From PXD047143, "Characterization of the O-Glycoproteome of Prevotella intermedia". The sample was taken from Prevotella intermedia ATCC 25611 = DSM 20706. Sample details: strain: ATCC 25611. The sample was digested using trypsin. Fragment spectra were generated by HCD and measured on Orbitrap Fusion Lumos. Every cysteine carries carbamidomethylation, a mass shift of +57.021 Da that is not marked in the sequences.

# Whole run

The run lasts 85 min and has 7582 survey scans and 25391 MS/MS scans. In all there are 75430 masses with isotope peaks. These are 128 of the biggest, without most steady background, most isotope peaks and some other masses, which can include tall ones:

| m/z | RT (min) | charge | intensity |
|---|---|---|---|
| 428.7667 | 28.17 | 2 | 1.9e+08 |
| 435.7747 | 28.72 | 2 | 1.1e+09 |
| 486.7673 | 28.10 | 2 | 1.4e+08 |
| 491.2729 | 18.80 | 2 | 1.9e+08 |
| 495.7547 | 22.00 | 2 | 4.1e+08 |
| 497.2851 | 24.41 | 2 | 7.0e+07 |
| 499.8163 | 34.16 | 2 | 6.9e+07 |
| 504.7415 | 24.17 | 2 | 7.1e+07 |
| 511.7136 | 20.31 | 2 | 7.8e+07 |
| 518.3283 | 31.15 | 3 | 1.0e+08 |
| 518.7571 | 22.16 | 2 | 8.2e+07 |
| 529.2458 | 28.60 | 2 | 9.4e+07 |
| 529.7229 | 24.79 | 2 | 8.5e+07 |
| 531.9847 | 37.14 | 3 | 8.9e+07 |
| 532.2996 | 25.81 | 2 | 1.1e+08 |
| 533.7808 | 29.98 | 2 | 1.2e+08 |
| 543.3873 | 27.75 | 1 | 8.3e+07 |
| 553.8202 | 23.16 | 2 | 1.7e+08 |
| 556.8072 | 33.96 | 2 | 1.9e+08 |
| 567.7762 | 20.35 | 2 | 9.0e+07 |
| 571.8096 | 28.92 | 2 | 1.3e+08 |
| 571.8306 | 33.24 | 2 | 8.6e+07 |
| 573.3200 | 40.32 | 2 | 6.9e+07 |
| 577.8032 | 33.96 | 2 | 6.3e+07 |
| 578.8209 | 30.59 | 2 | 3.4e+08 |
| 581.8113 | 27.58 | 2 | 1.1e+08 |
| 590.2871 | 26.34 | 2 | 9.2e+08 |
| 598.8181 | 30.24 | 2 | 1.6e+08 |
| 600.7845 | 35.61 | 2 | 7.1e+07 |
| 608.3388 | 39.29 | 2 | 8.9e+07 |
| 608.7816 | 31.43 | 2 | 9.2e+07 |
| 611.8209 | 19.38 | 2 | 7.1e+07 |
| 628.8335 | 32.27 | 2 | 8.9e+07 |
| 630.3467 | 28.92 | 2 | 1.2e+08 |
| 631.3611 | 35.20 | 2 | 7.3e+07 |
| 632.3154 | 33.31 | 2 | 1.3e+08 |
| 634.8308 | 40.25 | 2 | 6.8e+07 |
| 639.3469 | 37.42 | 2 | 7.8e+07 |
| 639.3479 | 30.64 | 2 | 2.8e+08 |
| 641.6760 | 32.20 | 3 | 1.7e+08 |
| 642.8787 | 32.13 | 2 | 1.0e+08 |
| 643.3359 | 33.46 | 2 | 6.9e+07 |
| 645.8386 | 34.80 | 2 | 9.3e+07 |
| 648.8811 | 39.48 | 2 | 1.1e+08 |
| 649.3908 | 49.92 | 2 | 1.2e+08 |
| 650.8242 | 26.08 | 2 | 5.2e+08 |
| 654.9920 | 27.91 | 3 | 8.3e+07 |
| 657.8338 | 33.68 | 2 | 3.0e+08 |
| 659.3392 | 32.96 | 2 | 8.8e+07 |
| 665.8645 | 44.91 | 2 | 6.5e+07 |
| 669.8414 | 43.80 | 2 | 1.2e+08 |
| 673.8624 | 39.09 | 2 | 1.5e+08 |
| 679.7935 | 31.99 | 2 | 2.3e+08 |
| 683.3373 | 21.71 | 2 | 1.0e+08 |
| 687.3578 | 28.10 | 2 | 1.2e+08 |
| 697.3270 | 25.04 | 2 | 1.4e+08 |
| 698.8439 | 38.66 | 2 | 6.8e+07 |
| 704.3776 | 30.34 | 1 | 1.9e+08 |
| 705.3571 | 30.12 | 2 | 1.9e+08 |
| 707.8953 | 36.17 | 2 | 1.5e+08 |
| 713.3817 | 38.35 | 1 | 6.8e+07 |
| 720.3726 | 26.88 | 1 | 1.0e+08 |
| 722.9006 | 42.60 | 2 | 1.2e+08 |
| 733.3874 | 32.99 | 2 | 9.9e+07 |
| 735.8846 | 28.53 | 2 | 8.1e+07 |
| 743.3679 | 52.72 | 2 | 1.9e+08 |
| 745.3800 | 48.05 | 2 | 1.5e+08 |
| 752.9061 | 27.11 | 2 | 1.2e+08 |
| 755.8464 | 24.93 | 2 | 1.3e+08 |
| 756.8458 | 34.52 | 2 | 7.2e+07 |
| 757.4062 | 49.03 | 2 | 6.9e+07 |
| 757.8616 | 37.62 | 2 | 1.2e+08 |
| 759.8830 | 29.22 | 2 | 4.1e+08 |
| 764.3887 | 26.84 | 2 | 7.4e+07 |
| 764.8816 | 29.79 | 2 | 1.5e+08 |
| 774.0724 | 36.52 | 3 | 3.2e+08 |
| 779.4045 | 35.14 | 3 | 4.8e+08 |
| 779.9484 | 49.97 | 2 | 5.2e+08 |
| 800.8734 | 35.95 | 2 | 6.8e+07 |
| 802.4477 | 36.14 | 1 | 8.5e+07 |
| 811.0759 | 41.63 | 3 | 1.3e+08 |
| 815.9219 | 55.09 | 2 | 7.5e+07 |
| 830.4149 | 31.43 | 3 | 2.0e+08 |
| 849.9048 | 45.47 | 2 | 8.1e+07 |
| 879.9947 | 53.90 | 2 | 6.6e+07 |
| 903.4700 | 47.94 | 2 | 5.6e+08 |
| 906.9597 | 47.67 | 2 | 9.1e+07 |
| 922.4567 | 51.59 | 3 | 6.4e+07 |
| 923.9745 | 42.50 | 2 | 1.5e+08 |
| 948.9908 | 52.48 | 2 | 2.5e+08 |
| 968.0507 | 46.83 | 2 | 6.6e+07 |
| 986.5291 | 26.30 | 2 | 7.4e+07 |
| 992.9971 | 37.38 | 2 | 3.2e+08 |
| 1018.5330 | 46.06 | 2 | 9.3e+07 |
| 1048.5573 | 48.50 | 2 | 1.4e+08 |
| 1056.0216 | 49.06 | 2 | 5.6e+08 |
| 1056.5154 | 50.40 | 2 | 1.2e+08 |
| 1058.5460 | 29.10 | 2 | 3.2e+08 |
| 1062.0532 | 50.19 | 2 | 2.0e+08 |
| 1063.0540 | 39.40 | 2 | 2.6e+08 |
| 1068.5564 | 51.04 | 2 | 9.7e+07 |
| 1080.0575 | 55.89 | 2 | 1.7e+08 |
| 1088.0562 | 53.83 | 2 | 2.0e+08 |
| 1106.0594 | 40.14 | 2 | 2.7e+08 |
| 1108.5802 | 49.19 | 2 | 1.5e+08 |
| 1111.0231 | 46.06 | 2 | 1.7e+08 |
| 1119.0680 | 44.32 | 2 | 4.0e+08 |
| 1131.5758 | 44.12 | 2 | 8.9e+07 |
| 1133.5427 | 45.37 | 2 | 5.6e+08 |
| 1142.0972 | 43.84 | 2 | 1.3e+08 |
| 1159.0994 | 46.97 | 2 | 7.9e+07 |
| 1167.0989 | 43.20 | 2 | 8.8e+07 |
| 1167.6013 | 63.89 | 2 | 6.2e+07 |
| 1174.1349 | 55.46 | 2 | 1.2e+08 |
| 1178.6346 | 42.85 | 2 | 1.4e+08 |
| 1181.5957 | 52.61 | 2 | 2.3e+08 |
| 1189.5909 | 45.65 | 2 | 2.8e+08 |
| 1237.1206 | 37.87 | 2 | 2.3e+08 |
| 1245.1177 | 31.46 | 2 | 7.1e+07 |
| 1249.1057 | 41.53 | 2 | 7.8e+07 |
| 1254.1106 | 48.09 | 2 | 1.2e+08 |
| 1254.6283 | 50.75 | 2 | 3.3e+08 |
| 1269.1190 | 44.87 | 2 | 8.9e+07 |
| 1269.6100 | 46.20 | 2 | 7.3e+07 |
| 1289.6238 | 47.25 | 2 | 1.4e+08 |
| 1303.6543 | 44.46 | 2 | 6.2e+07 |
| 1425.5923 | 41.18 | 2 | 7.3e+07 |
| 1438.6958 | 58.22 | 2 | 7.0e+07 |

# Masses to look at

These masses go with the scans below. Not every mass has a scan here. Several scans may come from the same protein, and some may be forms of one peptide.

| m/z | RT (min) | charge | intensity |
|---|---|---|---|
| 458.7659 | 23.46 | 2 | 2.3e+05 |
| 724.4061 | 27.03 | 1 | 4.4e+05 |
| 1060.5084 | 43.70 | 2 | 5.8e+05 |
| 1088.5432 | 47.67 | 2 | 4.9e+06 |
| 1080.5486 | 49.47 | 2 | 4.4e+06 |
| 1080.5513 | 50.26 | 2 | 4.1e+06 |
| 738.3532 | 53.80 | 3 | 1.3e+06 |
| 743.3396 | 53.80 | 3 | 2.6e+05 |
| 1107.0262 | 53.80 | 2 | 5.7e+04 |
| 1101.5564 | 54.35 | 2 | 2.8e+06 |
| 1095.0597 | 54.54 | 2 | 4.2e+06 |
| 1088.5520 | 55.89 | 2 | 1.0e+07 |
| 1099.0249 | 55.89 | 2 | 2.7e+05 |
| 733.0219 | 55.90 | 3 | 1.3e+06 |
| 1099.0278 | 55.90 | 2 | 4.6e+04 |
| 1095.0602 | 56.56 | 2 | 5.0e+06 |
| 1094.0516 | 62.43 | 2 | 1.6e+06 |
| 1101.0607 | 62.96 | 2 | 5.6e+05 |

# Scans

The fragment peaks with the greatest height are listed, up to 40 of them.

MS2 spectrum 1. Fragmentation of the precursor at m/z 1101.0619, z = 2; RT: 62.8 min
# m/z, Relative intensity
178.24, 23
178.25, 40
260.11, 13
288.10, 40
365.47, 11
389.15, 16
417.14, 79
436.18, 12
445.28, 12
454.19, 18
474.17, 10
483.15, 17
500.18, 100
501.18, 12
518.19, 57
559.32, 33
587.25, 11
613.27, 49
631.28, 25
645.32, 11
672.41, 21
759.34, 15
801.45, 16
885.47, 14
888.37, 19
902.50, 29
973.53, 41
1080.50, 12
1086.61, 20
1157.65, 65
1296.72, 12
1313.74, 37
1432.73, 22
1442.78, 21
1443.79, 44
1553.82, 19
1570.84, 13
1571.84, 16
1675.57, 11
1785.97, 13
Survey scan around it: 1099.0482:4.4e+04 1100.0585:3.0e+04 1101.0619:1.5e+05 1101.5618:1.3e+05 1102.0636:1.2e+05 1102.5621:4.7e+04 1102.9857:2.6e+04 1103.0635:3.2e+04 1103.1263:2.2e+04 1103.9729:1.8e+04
Candidate: (+26.02)-M(+15.99)NETLQEGVALATEINNALK
Match probability: 90%
Other possibilities: none close
Ions assigned:
500.18	b4-H2O
417.14	b3
1157.65	y11
518.19	b4
613.27	b5-H2O
973.53	y9
288.10	b2
1313.74	y13
559.32	y5
902.50	y8
631.28	b5
672.41	y6
1442.78	y14
1086.61	y10
888.37	b7
1553.82	y15-NH3
454.19	b4-CH4SO
1571.84	y15 isotope
801.45	y7
389.15	a3
759.34	b6
885.47	y8-NH3
1570.84	y15
260.11	a2
445.28	y4
1296.72	y13-NH3

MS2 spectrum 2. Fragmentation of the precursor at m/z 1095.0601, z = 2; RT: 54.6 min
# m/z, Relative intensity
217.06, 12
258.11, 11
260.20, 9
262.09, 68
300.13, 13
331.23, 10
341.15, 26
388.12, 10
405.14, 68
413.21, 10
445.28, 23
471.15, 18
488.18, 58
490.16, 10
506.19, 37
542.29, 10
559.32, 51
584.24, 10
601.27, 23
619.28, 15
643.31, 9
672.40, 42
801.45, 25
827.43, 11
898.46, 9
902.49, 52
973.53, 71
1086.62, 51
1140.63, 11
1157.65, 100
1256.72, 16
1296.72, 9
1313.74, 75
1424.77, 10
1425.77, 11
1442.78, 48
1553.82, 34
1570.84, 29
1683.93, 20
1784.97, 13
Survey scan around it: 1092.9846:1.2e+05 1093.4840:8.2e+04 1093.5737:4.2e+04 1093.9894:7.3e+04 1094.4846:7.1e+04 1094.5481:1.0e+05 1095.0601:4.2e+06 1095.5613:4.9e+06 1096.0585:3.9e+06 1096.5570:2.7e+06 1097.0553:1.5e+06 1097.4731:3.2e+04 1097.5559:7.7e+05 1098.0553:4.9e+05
Against scan 1, the neutral mass is about 12.00 Da lighter. Shared peaks include scan 1's y7, y8, y9, y10, y11, y13, y14 and y15. Shifted by that mass: that scan's b3 to 405.14, b4 to 506.19, b5 to 619.28.
Candidate: M(+15.99)NE(+14.02)TLQEGVALATEINNALK
Match probability: 90%
Other possibilities: none close
Ions assigned:
1157.65	y11
1313.74	y13
973.53	y9
262.09	b2
405.14	b3
488.18	b4-H2O
902.49	y8
1086.62	y10
559.32	y5
1442.78	y14
672.40	y6
506.19	b4
1553.82	y15-NH3
1570.84	y15
341.15	b3-CH4SO
801.45	y7
445.28	y4
601.27	b5-H2O
1683.93	y16
1256.72	y12
619.28	b5
300.13	NNA internal
1784.97	y17
258.11	NE(+14.02) internal
1425.77	y14-NH3
1140.63	y11-NH3
1424.77	y14-H2O
542.29	y5-NH3
413.21	INNA internal
388.12	b3-NH3
331.23	y3
1296.72	y13-NH3
260.20	y2

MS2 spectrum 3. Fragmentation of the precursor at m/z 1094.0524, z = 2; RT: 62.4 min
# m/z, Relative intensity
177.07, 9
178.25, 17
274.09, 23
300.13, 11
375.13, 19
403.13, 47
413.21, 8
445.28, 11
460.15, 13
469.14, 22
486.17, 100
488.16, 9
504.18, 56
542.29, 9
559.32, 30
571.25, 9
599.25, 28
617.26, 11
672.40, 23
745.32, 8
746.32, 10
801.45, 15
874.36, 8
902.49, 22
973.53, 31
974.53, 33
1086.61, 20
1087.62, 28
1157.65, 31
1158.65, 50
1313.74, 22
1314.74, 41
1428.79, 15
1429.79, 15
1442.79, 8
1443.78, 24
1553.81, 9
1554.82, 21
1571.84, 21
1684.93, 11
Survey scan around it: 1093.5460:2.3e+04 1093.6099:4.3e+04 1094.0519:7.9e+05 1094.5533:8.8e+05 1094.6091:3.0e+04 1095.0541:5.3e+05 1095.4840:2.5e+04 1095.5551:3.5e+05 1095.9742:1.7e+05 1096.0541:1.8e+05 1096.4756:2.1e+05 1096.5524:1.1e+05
Relative to scan 2, the neutral mass is about 2.02 Da lighter. Recurring here: scan 2's y6, y7, y8, y9, y10, y11, y13 and y14. Shifted by that mass: that scan's b3 to 403.13, b4 to 504.18, b5 to 617.26.
Candidate: (+27.99)-MNETLQEGVALATEINNALK
Match probability: 90%
Other possibilities: none close
Ions assigned:
486.17	b4-H2O
504.18	b4
403.13	b3
974.53	y9 isotope
973.53	y9
1157.65	y11
559.32	y5
599.25	b5-H2O
672.40	y6
274.09	b2
1313.74	y13
902.49	y8
1086.61	y10
375.13	a3
801.45	y7
445.28	y4
300.13	NNA internal
617.26	b5
542.29	y5-NH3
1553.81	y15-NH3
1442.79	y14
745.32	b6
874.36	b7
413.21	INNA internal

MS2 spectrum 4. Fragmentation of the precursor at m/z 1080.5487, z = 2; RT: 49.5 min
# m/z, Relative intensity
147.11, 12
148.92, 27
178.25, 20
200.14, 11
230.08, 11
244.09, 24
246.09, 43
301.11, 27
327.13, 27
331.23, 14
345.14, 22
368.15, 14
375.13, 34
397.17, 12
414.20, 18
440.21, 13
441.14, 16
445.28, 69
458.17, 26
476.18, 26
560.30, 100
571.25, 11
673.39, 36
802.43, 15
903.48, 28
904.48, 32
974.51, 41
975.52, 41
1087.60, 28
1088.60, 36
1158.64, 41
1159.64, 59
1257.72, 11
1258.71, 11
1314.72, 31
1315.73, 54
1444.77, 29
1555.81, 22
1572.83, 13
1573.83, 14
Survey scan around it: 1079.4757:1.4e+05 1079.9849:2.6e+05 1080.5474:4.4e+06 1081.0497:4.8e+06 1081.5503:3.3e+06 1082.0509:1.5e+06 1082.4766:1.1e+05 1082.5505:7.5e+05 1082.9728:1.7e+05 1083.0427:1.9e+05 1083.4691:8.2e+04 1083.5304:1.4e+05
Candidate: MNETLQEGVALATEIN(+0.98)NALK
Match probability: 95%
Other possibilities: none close
Ions assigned:
560.30	y5
445.28	y4
246.09	b2
1158.64	y11
975.52	y9 isotope
974.51	y9
673.39	y6
1088.60	y10 isotope
375.13	b3
904.48	y8 isotope
1314.72	y13
903.48	y8
1087.60	y10
301.11	N(+0.98)NA internal
327.13	NET-H2O internal
458.17	b4-H2O
476.18	b4
244.09	NE internal
345.14	NET internal
414.20	QEGV internal
802.43	y7
331.23	y3
147.11	y1
230.08	N(+0.98)N internal
571.25	b5-H2O

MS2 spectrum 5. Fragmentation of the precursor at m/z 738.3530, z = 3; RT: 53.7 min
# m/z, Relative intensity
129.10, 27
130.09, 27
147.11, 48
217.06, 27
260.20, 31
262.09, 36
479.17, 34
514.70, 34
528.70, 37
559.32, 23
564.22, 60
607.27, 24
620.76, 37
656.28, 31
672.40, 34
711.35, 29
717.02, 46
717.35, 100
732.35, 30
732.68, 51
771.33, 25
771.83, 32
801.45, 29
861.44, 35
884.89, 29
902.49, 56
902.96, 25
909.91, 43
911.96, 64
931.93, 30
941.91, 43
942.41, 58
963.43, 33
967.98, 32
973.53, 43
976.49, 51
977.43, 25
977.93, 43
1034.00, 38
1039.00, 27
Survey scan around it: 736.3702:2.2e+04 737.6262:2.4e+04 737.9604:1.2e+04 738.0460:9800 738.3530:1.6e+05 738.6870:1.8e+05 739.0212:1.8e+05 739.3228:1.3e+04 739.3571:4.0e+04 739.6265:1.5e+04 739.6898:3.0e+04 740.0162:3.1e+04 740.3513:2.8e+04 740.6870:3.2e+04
Against scan 1, this peptide measures about 11.93 Da heavier. Shared peaks include that scan's y5, y6, y7, y8 and y9.
Candidate: M(+15.99)NETLQEGVALATEINNALK with a calcium ion in place of two protons (+37.947 Da) (unlocalised)
Match probability: 90%
Other possibilities: none close
Ions assigned:
717.35	parent-CH4SO+++ isotope
911.96	y17++
902.49	y8
732.68	parent-NH3+++
976.49	y18++
147.11	y1
717.02	parent-CH4SO+++
973.53	y9
262.09	b2
861.44	y16++
672.40	y6
260.20	y2
732.35	parent-H2O+++
801.45	y7
129.10	y1-H2O
130.09	y1-NH3
902.96	y17-H2O++
559.32	y5

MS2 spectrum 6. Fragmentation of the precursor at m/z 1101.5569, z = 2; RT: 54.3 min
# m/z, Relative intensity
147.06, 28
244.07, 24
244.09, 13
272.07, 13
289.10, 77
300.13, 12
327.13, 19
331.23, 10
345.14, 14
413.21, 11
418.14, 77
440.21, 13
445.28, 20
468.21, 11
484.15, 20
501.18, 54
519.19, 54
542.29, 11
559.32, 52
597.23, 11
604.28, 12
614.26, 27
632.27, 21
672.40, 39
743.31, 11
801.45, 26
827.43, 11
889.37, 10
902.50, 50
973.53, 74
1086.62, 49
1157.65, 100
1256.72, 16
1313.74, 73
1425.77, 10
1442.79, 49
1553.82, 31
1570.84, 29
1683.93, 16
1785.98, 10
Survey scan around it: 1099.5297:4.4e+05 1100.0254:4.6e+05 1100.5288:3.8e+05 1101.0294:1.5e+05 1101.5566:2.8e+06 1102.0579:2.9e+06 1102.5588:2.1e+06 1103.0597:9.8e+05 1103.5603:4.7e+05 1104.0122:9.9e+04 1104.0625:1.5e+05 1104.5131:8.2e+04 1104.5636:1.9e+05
Relative to scan 3, the neutral mass is about 15.01 Da heavier. Recurring here: that scan's y6, y7, y8, y9, y10, y11, y13 and y14. Moved by the same mass: scan 3's b2 to 289.10, b3 to 418.14, b4 to 519.19, b5 to 632.27, b7 to 889.37.
Candidate: (+43.01)-MNETLQEGVALATEINNALK
Match probability: 55%
Other possibilities: another sequence or form - 45%
Ions assigned:
1157.65	y11
418.14	b3
289.10	b2
973.53	y9
1313.74	y13
501.18	b4-H2O
519.19	b4
559.32	y5
902.50	y8
1086.62	y10
1442.79	y14
672.40	y6
1553.82	y15-NH3
1570.84	y15
147.06	a1
614.26	b5-H2O
801.45	y7
632.27	b5
445.28	y4
327.13	NET-H2O internal
1256.72	y12
1683.93	y16
345.14	NET internal
272.07	b2-NH3
244.09	NE internal
300.13	NNA internal
604.28	a5
413.21	INNA internal
542.29	y5-NH3
743.31	b6-NH3
889.37	b7
1425.77	y14-NH3
331.23	y3

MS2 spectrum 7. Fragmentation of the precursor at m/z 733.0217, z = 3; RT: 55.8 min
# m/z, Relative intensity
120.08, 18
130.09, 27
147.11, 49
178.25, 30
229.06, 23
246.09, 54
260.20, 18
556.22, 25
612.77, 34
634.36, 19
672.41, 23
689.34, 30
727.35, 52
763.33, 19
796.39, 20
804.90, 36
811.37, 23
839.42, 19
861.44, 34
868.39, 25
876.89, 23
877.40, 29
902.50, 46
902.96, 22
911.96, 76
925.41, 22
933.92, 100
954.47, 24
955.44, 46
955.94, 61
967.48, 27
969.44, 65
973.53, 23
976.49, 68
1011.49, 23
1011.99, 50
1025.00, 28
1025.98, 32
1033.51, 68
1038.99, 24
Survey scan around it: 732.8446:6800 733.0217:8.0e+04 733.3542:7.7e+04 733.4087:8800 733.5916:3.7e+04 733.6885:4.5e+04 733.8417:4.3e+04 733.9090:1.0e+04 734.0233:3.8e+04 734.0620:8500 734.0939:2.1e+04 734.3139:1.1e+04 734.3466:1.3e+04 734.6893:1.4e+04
Relative to scan 5, this peptide measures about 15.99 Da lighter. The peaks in common include that scan's y1, y2, y6, y8, y9, y16++, y17++ and y18++. Moved by the same mass: that scan's b2 to 246.09.
Candidate: MNETLQEGVALATEINNALK with a calcium ion in place of two protons (+37.947 Da) (unlocalised)
Match probability: 90%
Other possibilities: none close
Ions assigned:
911.96	y17++
976.49	y18++
1033.51	y19++
246.09	b2
727.35	parent-NH3+++
147.11	y1
902.50	y8
804.90	y15++
861.44	y16++
689.34	y19+++
1025.00	y19-NH3++
130.09	y1-NH3
967.48	y18-H2O++
672.41	y6
973.53	y9
229.06	b2-NH3
902.96	y17-H2O++
796.39	y15-NH3++
260.20	y2

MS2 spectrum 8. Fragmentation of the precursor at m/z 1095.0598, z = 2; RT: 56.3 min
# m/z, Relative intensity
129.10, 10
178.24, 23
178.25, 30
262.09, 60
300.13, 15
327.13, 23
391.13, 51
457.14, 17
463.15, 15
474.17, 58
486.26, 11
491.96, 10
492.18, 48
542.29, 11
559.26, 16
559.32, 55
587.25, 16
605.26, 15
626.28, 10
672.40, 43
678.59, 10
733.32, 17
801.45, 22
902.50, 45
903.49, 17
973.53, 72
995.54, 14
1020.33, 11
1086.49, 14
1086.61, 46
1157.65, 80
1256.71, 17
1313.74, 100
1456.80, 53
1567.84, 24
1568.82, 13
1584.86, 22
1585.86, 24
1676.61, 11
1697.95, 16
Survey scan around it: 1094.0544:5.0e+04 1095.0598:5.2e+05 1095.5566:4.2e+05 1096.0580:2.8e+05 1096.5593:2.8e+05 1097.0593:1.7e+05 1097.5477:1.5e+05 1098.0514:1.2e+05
Same precursor as scan 2, but 2 min later. A modification may sit on another residue here, which would move the fragments between the two sites. The peaks in common include scan 2's y6, y7, y8, y9, y10, y11, y12 and y13.
Candidate: M(+15.99)NETLQE(+14.02)GVALATEINNALK
Match probability: 90%
Other possibilities: none close
Ions assigned:
1313.74	y13
1157.65	y11
973.53	y9
262.09	b2
474.17	b4-H2O
559.32	y5
1456.80	y14
391.13	b3
492.18	b4
1086.61	y10
902.50	y8
672.40	y6
1585.86	y15 isotope
1567.84	y15-NH3
327.13	b3-CH4SO
801.45	y7
1584.86	y15
1256.71	y12
733.32	b6
1697.95	y16
587.25	b5-H2O
300.13	NNA internal
605.26	b5
486.26	TLQE(+14.02) internal
542.29	y5-NH3
129.10	y1-H2O

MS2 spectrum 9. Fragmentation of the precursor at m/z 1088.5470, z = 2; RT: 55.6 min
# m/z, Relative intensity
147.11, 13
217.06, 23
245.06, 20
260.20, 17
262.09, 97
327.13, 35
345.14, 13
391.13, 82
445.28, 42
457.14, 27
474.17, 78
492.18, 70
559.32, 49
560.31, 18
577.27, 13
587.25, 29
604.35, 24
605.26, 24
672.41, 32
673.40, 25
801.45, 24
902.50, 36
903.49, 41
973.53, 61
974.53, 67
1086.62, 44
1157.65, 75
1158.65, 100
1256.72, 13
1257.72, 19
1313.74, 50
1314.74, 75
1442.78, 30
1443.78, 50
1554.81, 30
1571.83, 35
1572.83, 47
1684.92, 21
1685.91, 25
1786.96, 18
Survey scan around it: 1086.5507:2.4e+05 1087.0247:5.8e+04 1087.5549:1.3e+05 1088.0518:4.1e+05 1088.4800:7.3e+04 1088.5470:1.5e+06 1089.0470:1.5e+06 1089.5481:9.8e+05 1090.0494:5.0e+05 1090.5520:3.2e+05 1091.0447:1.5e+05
Compared with scan 4, the neutral mass is about 16.00 Da heavier. The peaks in common include scan 4's y1 and y4. Moved by the same mass: scan 4's b2 to 262.09, b3 to 391.13, b4 to 492.18.
Candidate: M(+15.99)NETLQ(+0.98)EGVALATEINNALK
Match probability: 90%
Other possibilities: none close
Ions assigned:
1158.65	y11 isotope
262.09	b2
391.13	b3
474.17	b4-H2O
1157.65	y11
1314.74	y13 isotope
492.18	b4
974.53	y9 isotope
973.53	y9
1313.74	y13
1443.78	y14 isotope
559.32	y5
1572.83	y15 isotope
1086.62	y10
445.28	y4
902.50	y8
1571.83	y15
327.13	b3-CH4SO
672.41	y6
1554.81	y15-NH3
1442.78	y14
587.25	b5-H2O
1685.91	y16 isotope
605.26	b5
801.45	y7
1684.92	y16
245.06	b2-NH3
1257.72	y12 isotope
260.20	y2
345.14	NET internal
147.11	y1
1256.72	y12
577.27	a5

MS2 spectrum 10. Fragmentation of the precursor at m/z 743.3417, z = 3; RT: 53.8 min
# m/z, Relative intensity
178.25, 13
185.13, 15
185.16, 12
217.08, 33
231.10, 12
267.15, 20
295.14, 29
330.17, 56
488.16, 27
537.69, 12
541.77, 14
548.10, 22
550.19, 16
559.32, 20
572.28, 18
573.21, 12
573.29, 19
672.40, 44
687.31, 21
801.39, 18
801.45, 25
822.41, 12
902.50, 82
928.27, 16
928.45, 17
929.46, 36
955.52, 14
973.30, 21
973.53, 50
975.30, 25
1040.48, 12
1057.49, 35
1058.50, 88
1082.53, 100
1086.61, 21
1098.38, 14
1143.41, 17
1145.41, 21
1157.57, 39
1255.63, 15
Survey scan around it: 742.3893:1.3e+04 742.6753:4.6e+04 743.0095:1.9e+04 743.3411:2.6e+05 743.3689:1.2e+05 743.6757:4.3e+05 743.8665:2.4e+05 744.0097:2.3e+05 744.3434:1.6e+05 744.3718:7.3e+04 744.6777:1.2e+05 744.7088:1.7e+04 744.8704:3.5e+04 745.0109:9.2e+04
Candidate: M(+15.99)NETLQEGVALATEINNALK plus an iron(III) ion in place of three protons (+52.911 Da), site not determined
Match probability: 40%
Other possibilities: another sequence or form - 60%
Ions assigned:
902.50	y8
973.53	y9
672.40	y6
801.45	y7
1086.61	y10
559.32	y5
955.52	y9-H2O

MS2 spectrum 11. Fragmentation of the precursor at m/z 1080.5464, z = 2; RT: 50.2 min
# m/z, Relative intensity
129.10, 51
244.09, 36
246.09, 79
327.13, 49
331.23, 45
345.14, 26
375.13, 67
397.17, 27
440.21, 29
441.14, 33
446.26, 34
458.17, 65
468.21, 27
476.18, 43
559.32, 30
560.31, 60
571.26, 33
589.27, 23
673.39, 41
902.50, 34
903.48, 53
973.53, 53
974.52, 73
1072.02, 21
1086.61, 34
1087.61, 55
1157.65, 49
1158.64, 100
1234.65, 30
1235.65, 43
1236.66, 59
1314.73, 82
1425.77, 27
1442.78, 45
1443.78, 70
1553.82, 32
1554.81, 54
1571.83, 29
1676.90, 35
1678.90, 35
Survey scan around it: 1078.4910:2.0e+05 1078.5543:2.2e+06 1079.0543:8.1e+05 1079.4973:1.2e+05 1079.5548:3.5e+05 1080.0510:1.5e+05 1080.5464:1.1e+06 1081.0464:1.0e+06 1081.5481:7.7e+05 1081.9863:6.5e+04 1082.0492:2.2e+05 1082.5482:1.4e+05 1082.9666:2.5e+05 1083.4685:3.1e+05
Same precursor as scan 4. A modification may sit on another residue here, which would move the fragments between the two sites. Recurring here: that scan's y3, y5, y6, y8, y9, y10, y11 and y13.
Candidate: MNETLQEGVALATEINN(+0.98)ALK
Match probability: 98%
Other possibilities: none close
Ions assigned:
1158.64	y11
1314.73	y13
246.09	b2
974.52	y9
1443.78	y14
375.13	b3
458.17	b4-H2O
560.31	y5
1087.61	y10
1554.81	y15-NH3
903.48	y8
129.10	y1-H2O
327.13	NET-H2O internal
331.23	y3
476.18	b4
673.39	y6
244.09	NE internal
446.26	y4
571.26	b5-H2O
1553.82	y15-H2O
1571.83	y15
1425.77	y14-H2O
345.14	NET internal
589.27	b5

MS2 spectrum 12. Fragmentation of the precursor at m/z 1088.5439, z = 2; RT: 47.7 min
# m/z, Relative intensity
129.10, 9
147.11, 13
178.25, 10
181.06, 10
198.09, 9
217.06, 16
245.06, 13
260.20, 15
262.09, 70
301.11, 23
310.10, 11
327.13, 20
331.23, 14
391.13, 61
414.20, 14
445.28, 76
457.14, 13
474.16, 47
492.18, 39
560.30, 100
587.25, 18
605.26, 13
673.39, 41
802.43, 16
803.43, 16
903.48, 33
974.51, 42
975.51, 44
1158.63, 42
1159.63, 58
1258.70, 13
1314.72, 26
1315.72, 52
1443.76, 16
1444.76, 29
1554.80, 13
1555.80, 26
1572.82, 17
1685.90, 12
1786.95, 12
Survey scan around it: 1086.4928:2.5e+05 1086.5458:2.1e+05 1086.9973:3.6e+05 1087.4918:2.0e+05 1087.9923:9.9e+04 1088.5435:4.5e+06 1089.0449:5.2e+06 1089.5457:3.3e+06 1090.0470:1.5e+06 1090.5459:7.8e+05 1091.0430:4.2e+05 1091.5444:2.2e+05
Same precursor as scan 9, but 8 min earlier. A modification may sit on another residue here, which would move the fragments between the two sites. The peaks in common include that scan's b2, b3, b4, b5, y1, y2 and y4.
Candidate: M(+15.99)NETLQEGVALATEIN(+0.98)NALK
Match probability: 95%
Other possibilities: none close
Ions assigned:
560.30	y5
445.28	y4
262.09	b2
391.13	b3
1159.63	y11 isotope
474.16	b4-H2O
975.51	y9 isotope
974.51	y9
1158.63	y11
673.39	y6
492.18	b4
903.48	y8
1314.72	y13
301.11	N(+0.98)NA internal
327.13	b3-CH4SO
587.25	b5-H2O
1443.76	y14
802.43	y7
260.20	y2
414.20	QEGV internal
331.23	y3
605.26	b5
147.11	y1
245.06	b2-NH3
1554.80	y15-NH3
198.09	b2-CH4SO
129.10	y1-H2O

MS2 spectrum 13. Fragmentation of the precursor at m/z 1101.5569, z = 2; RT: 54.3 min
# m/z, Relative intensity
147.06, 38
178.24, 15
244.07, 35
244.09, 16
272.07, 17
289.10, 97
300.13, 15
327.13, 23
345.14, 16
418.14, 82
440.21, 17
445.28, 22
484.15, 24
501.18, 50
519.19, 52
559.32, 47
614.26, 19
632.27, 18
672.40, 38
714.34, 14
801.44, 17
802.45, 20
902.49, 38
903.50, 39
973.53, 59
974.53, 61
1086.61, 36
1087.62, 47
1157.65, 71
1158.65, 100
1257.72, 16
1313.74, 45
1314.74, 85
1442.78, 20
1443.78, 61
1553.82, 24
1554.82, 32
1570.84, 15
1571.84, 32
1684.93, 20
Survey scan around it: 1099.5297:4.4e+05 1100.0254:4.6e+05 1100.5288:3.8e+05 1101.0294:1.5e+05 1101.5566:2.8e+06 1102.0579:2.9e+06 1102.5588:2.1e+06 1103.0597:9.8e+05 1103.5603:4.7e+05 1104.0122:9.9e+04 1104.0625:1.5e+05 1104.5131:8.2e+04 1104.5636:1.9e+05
Relative to scan 7, this peptide measures about 5.06 Da heavier. Recurring here: scan 7's y6, y8 and y9.
Candidate: (+43.01)-MNETLQEGVALATEINNALK
Match probability: 80%
Other possibilities: another sequence or form - 20%
Ions assigned:
1158.65	y11 isotope
289.10	b2
418.14	b3
1157.65	y11
974.53	y9 isotope
973.53	y9
519.19	b4
501.18	b4-H2O
1087.62	y10 isotope
559.32	y5
1313.74	y13
903.50	y8 isotope
147.06	a1
672.40	y6
902.49	y8
1086.61	y10
1554.82	y15-NH3 isotope
1553.82	y15-NH3
327.13	NET-H2O internal
445.28	y4
1442.78	y14
614.26	b5-H2O
632.27	b5
801.44	y7
272.07	b2-NH3
244.09	NE internal
345.14	NET internal
300.13	NNA internal
1570.84	y15

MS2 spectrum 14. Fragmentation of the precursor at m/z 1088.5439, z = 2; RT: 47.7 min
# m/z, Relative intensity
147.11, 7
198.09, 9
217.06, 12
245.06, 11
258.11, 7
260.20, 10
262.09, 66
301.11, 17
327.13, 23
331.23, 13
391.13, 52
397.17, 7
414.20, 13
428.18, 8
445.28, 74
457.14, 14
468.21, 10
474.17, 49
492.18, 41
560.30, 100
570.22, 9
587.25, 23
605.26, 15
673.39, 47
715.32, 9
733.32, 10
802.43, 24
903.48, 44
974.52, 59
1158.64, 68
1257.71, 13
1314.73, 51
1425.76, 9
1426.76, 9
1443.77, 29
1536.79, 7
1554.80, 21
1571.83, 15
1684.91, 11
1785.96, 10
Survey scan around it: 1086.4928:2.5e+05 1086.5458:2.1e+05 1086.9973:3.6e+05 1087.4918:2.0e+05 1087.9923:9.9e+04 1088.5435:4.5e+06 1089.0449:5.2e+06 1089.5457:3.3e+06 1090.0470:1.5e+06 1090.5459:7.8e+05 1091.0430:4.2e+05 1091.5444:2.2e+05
The same precursor as scan 12 and at about the same time. Recurring here: that scan's y5, y6, y7, y8, y9, y11, y13 and y14.
Candidate: M(+15.99)NETLQEGVALATEIN(+0.98)NALK
Match probability: 95%
Other possibilities: none close
Ions assigned:
560.30	y5
445.28	y4
1158.64	y11
262.09	b2
974.52	y9
391.13	b3
1314.73	y13
474.17	b4-H2O
673.39	y6
903.48	y8
492.18	b4
1443.77	y14
802.43	y7
587.25	b5-H2O
327.13	b3-CH4SO
1554.80	y15-NH3
301.11	N(+0.98)NA internal
1571.83	y15
605.26	b5
414.20	QEGV internal
1257.71	y12
331.23	y3
1684.91	y16
245.06	b2-NH3
1785.96	y17
733.32	b6
260.20	y2
1426.76	y14-H2O isotope
1425.76	y14-H2O
198.09	b2-CH4SO
428.18	b4-CH4SO
147.11	y1
258.11	QE internal

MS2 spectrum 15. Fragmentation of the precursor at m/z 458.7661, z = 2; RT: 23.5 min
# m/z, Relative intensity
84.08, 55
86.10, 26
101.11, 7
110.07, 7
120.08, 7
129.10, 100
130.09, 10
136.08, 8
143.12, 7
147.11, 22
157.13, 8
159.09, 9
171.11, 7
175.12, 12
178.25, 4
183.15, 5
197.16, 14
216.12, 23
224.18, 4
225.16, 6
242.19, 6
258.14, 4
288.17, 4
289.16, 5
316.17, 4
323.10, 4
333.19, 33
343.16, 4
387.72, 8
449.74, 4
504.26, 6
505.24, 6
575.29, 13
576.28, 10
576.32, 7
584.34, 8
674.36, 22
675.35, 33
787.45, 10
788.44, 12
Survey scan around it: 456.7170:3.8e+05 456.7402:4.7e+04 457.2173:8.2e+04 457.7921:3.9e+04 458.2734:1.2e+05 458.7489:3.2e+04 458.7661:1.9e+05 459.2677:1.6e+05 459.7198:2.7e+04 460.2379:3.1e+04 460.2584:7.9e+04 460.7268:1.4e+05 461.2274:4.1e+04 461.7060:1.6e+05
Candidate: KIVAGN(+0.98)WK
Match probability: 95%
Other possibilities: none close
Ions assigned:
129.10	y1-H2O
84.08	imm(K-NH3)
675.35	y6
333.19	y2
86.10	imm(L/I)
147.11	y1
788.44	y7
130.09	y1-NH3
576.28	y5
159.09	imm(W)
584.34	b6
101.11	a1
225.16	b2-NH3
242.19	b2
505.24	y4
316.17	y2-NH3
343.16	VAGN(+0.98) internal
224.18	b2-H2O

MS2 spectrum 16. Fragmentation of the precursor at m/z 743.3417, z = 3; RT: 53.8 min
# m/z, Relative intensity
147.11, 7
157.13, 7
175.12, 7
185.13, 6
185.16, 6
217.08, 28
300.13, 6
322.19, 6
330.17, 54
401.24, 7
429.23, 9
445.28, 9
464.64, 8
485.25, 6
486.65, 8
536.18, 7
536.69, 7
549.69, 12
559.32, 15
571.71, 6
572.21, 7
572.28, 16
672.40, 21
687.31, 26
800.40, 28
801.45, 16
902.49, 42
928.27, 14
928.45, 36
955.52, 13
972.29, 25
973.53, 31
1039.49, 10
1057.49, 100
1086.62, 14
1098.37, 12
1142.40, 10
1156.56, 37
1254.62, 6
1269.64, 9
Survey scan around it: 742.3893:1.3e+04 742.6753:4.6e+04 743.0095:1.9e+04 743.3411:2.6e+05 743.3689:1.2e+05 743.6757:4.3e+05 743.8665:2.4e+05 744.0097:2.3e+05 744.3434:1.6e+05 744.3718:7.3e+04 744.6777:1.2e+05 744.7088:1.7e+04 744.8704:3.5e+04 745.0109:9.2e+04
Candidate: M(+15.99)NETLQEGVALATEINNALK + an iron(III) ion in place of three protons (+52.911 Da) (site open)
Match probability: 40%
Other possibilities: another sequence or form - 60%
Ions assigned:
902.49	y8
973.53	y9
972.29	b8
672.40	y6
801.45	y7
559.32	y5
1086.62	y10
955.52	y9-H2O
1142.40	b10
445.28	y4
147.11	y1
300.13	NNA internal

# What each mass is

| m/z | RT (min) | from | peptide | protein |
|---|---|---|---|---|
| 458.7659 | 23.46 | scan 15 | KIVAGN(+0.98)WK | tpiA |
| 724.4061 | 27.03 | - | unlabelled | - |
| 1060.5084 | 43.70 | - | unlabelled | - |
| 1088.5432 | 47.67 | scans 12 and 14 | M(+15.99)NETLQEGVALATEIN(+0.98)NALK | tpiA |
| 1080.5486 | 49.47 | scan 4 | MNETLQEGVALATEIN(+0.98)NALK | tpiA |
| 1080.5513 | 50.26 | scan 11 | MNETLQEGVALATEINN(+0.98)ALK | tpiA |
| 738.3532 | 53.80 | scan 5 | M(+15.99)NETLQEGVALATEINNALK and a calcium ion in place of two protons (+37.947 Da), position not fixed by the fragments | tpiA |
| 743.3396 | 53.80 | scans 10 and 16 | M(+15.99)NETLQEGVALATEINNALK and an iron(III) ion in place of three protons (+52.911 Da), position not fixed by the fragments (only a guess) | tpiA, if the peptide is right |
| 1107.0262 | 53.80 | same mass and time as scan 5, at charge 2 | M(+15.99)NETLQEGVALATEINNALK with a calcium ion in place of two protons (+37.947 Da) (unlocalised) | tpiA |
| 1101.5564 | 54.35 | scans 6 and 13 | (+43.01)-MNETLQEGVALATEINNALK (uncertain) | tpiA, if the peptide is right |
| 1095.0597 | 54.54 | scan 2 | M(+15.99)NE(+14.02)TLQEGVALATEINNALK | tpiA |
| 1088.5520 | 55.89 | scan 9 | M(+15.99)NETLQ(+0.98)EGVALATEINNALK | tpiA |
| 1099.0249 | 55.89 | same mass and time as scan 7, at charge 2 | MNETLQEGVALATEINNALK plus a calcium ion in place of two protons (+37.947 Da), site not determined | tpiA |
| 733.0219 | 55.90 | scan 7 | MNETLQEGVALATEINNALK + a calcium ion in place of two protons (+37.947 Da) (site open) | tpiA |
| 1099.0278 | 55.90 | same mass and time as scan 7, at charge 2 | MNETLQEGVALATEINNALK with a calcium ion in place of two protons (+37.947 Da) (unlocalised) | tpiA |
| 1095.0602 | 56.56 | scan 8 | M(+15.99)NETLQE(+14.02)GVALATEINNALK | tpiA |
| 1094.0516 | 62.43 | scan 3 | (+27.99)-MNETLQEGVALATEINNALK | tpiA |
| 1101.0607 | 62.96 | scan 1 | (+26.02)-M(+15.99)NETLQEGVALATEINNALK | tpiA |

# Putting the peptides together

- Scans 1, 2, 3, 4, 5, 7, 8, 9, 11, 12, 14 and 15: 2 peptides of Triosephosphate isomerase (tpiA, A0A2M8TS90). These scans cover residues 457-484 of its 706 residues. Scans 6, 10, 13 and 16 may belong here too.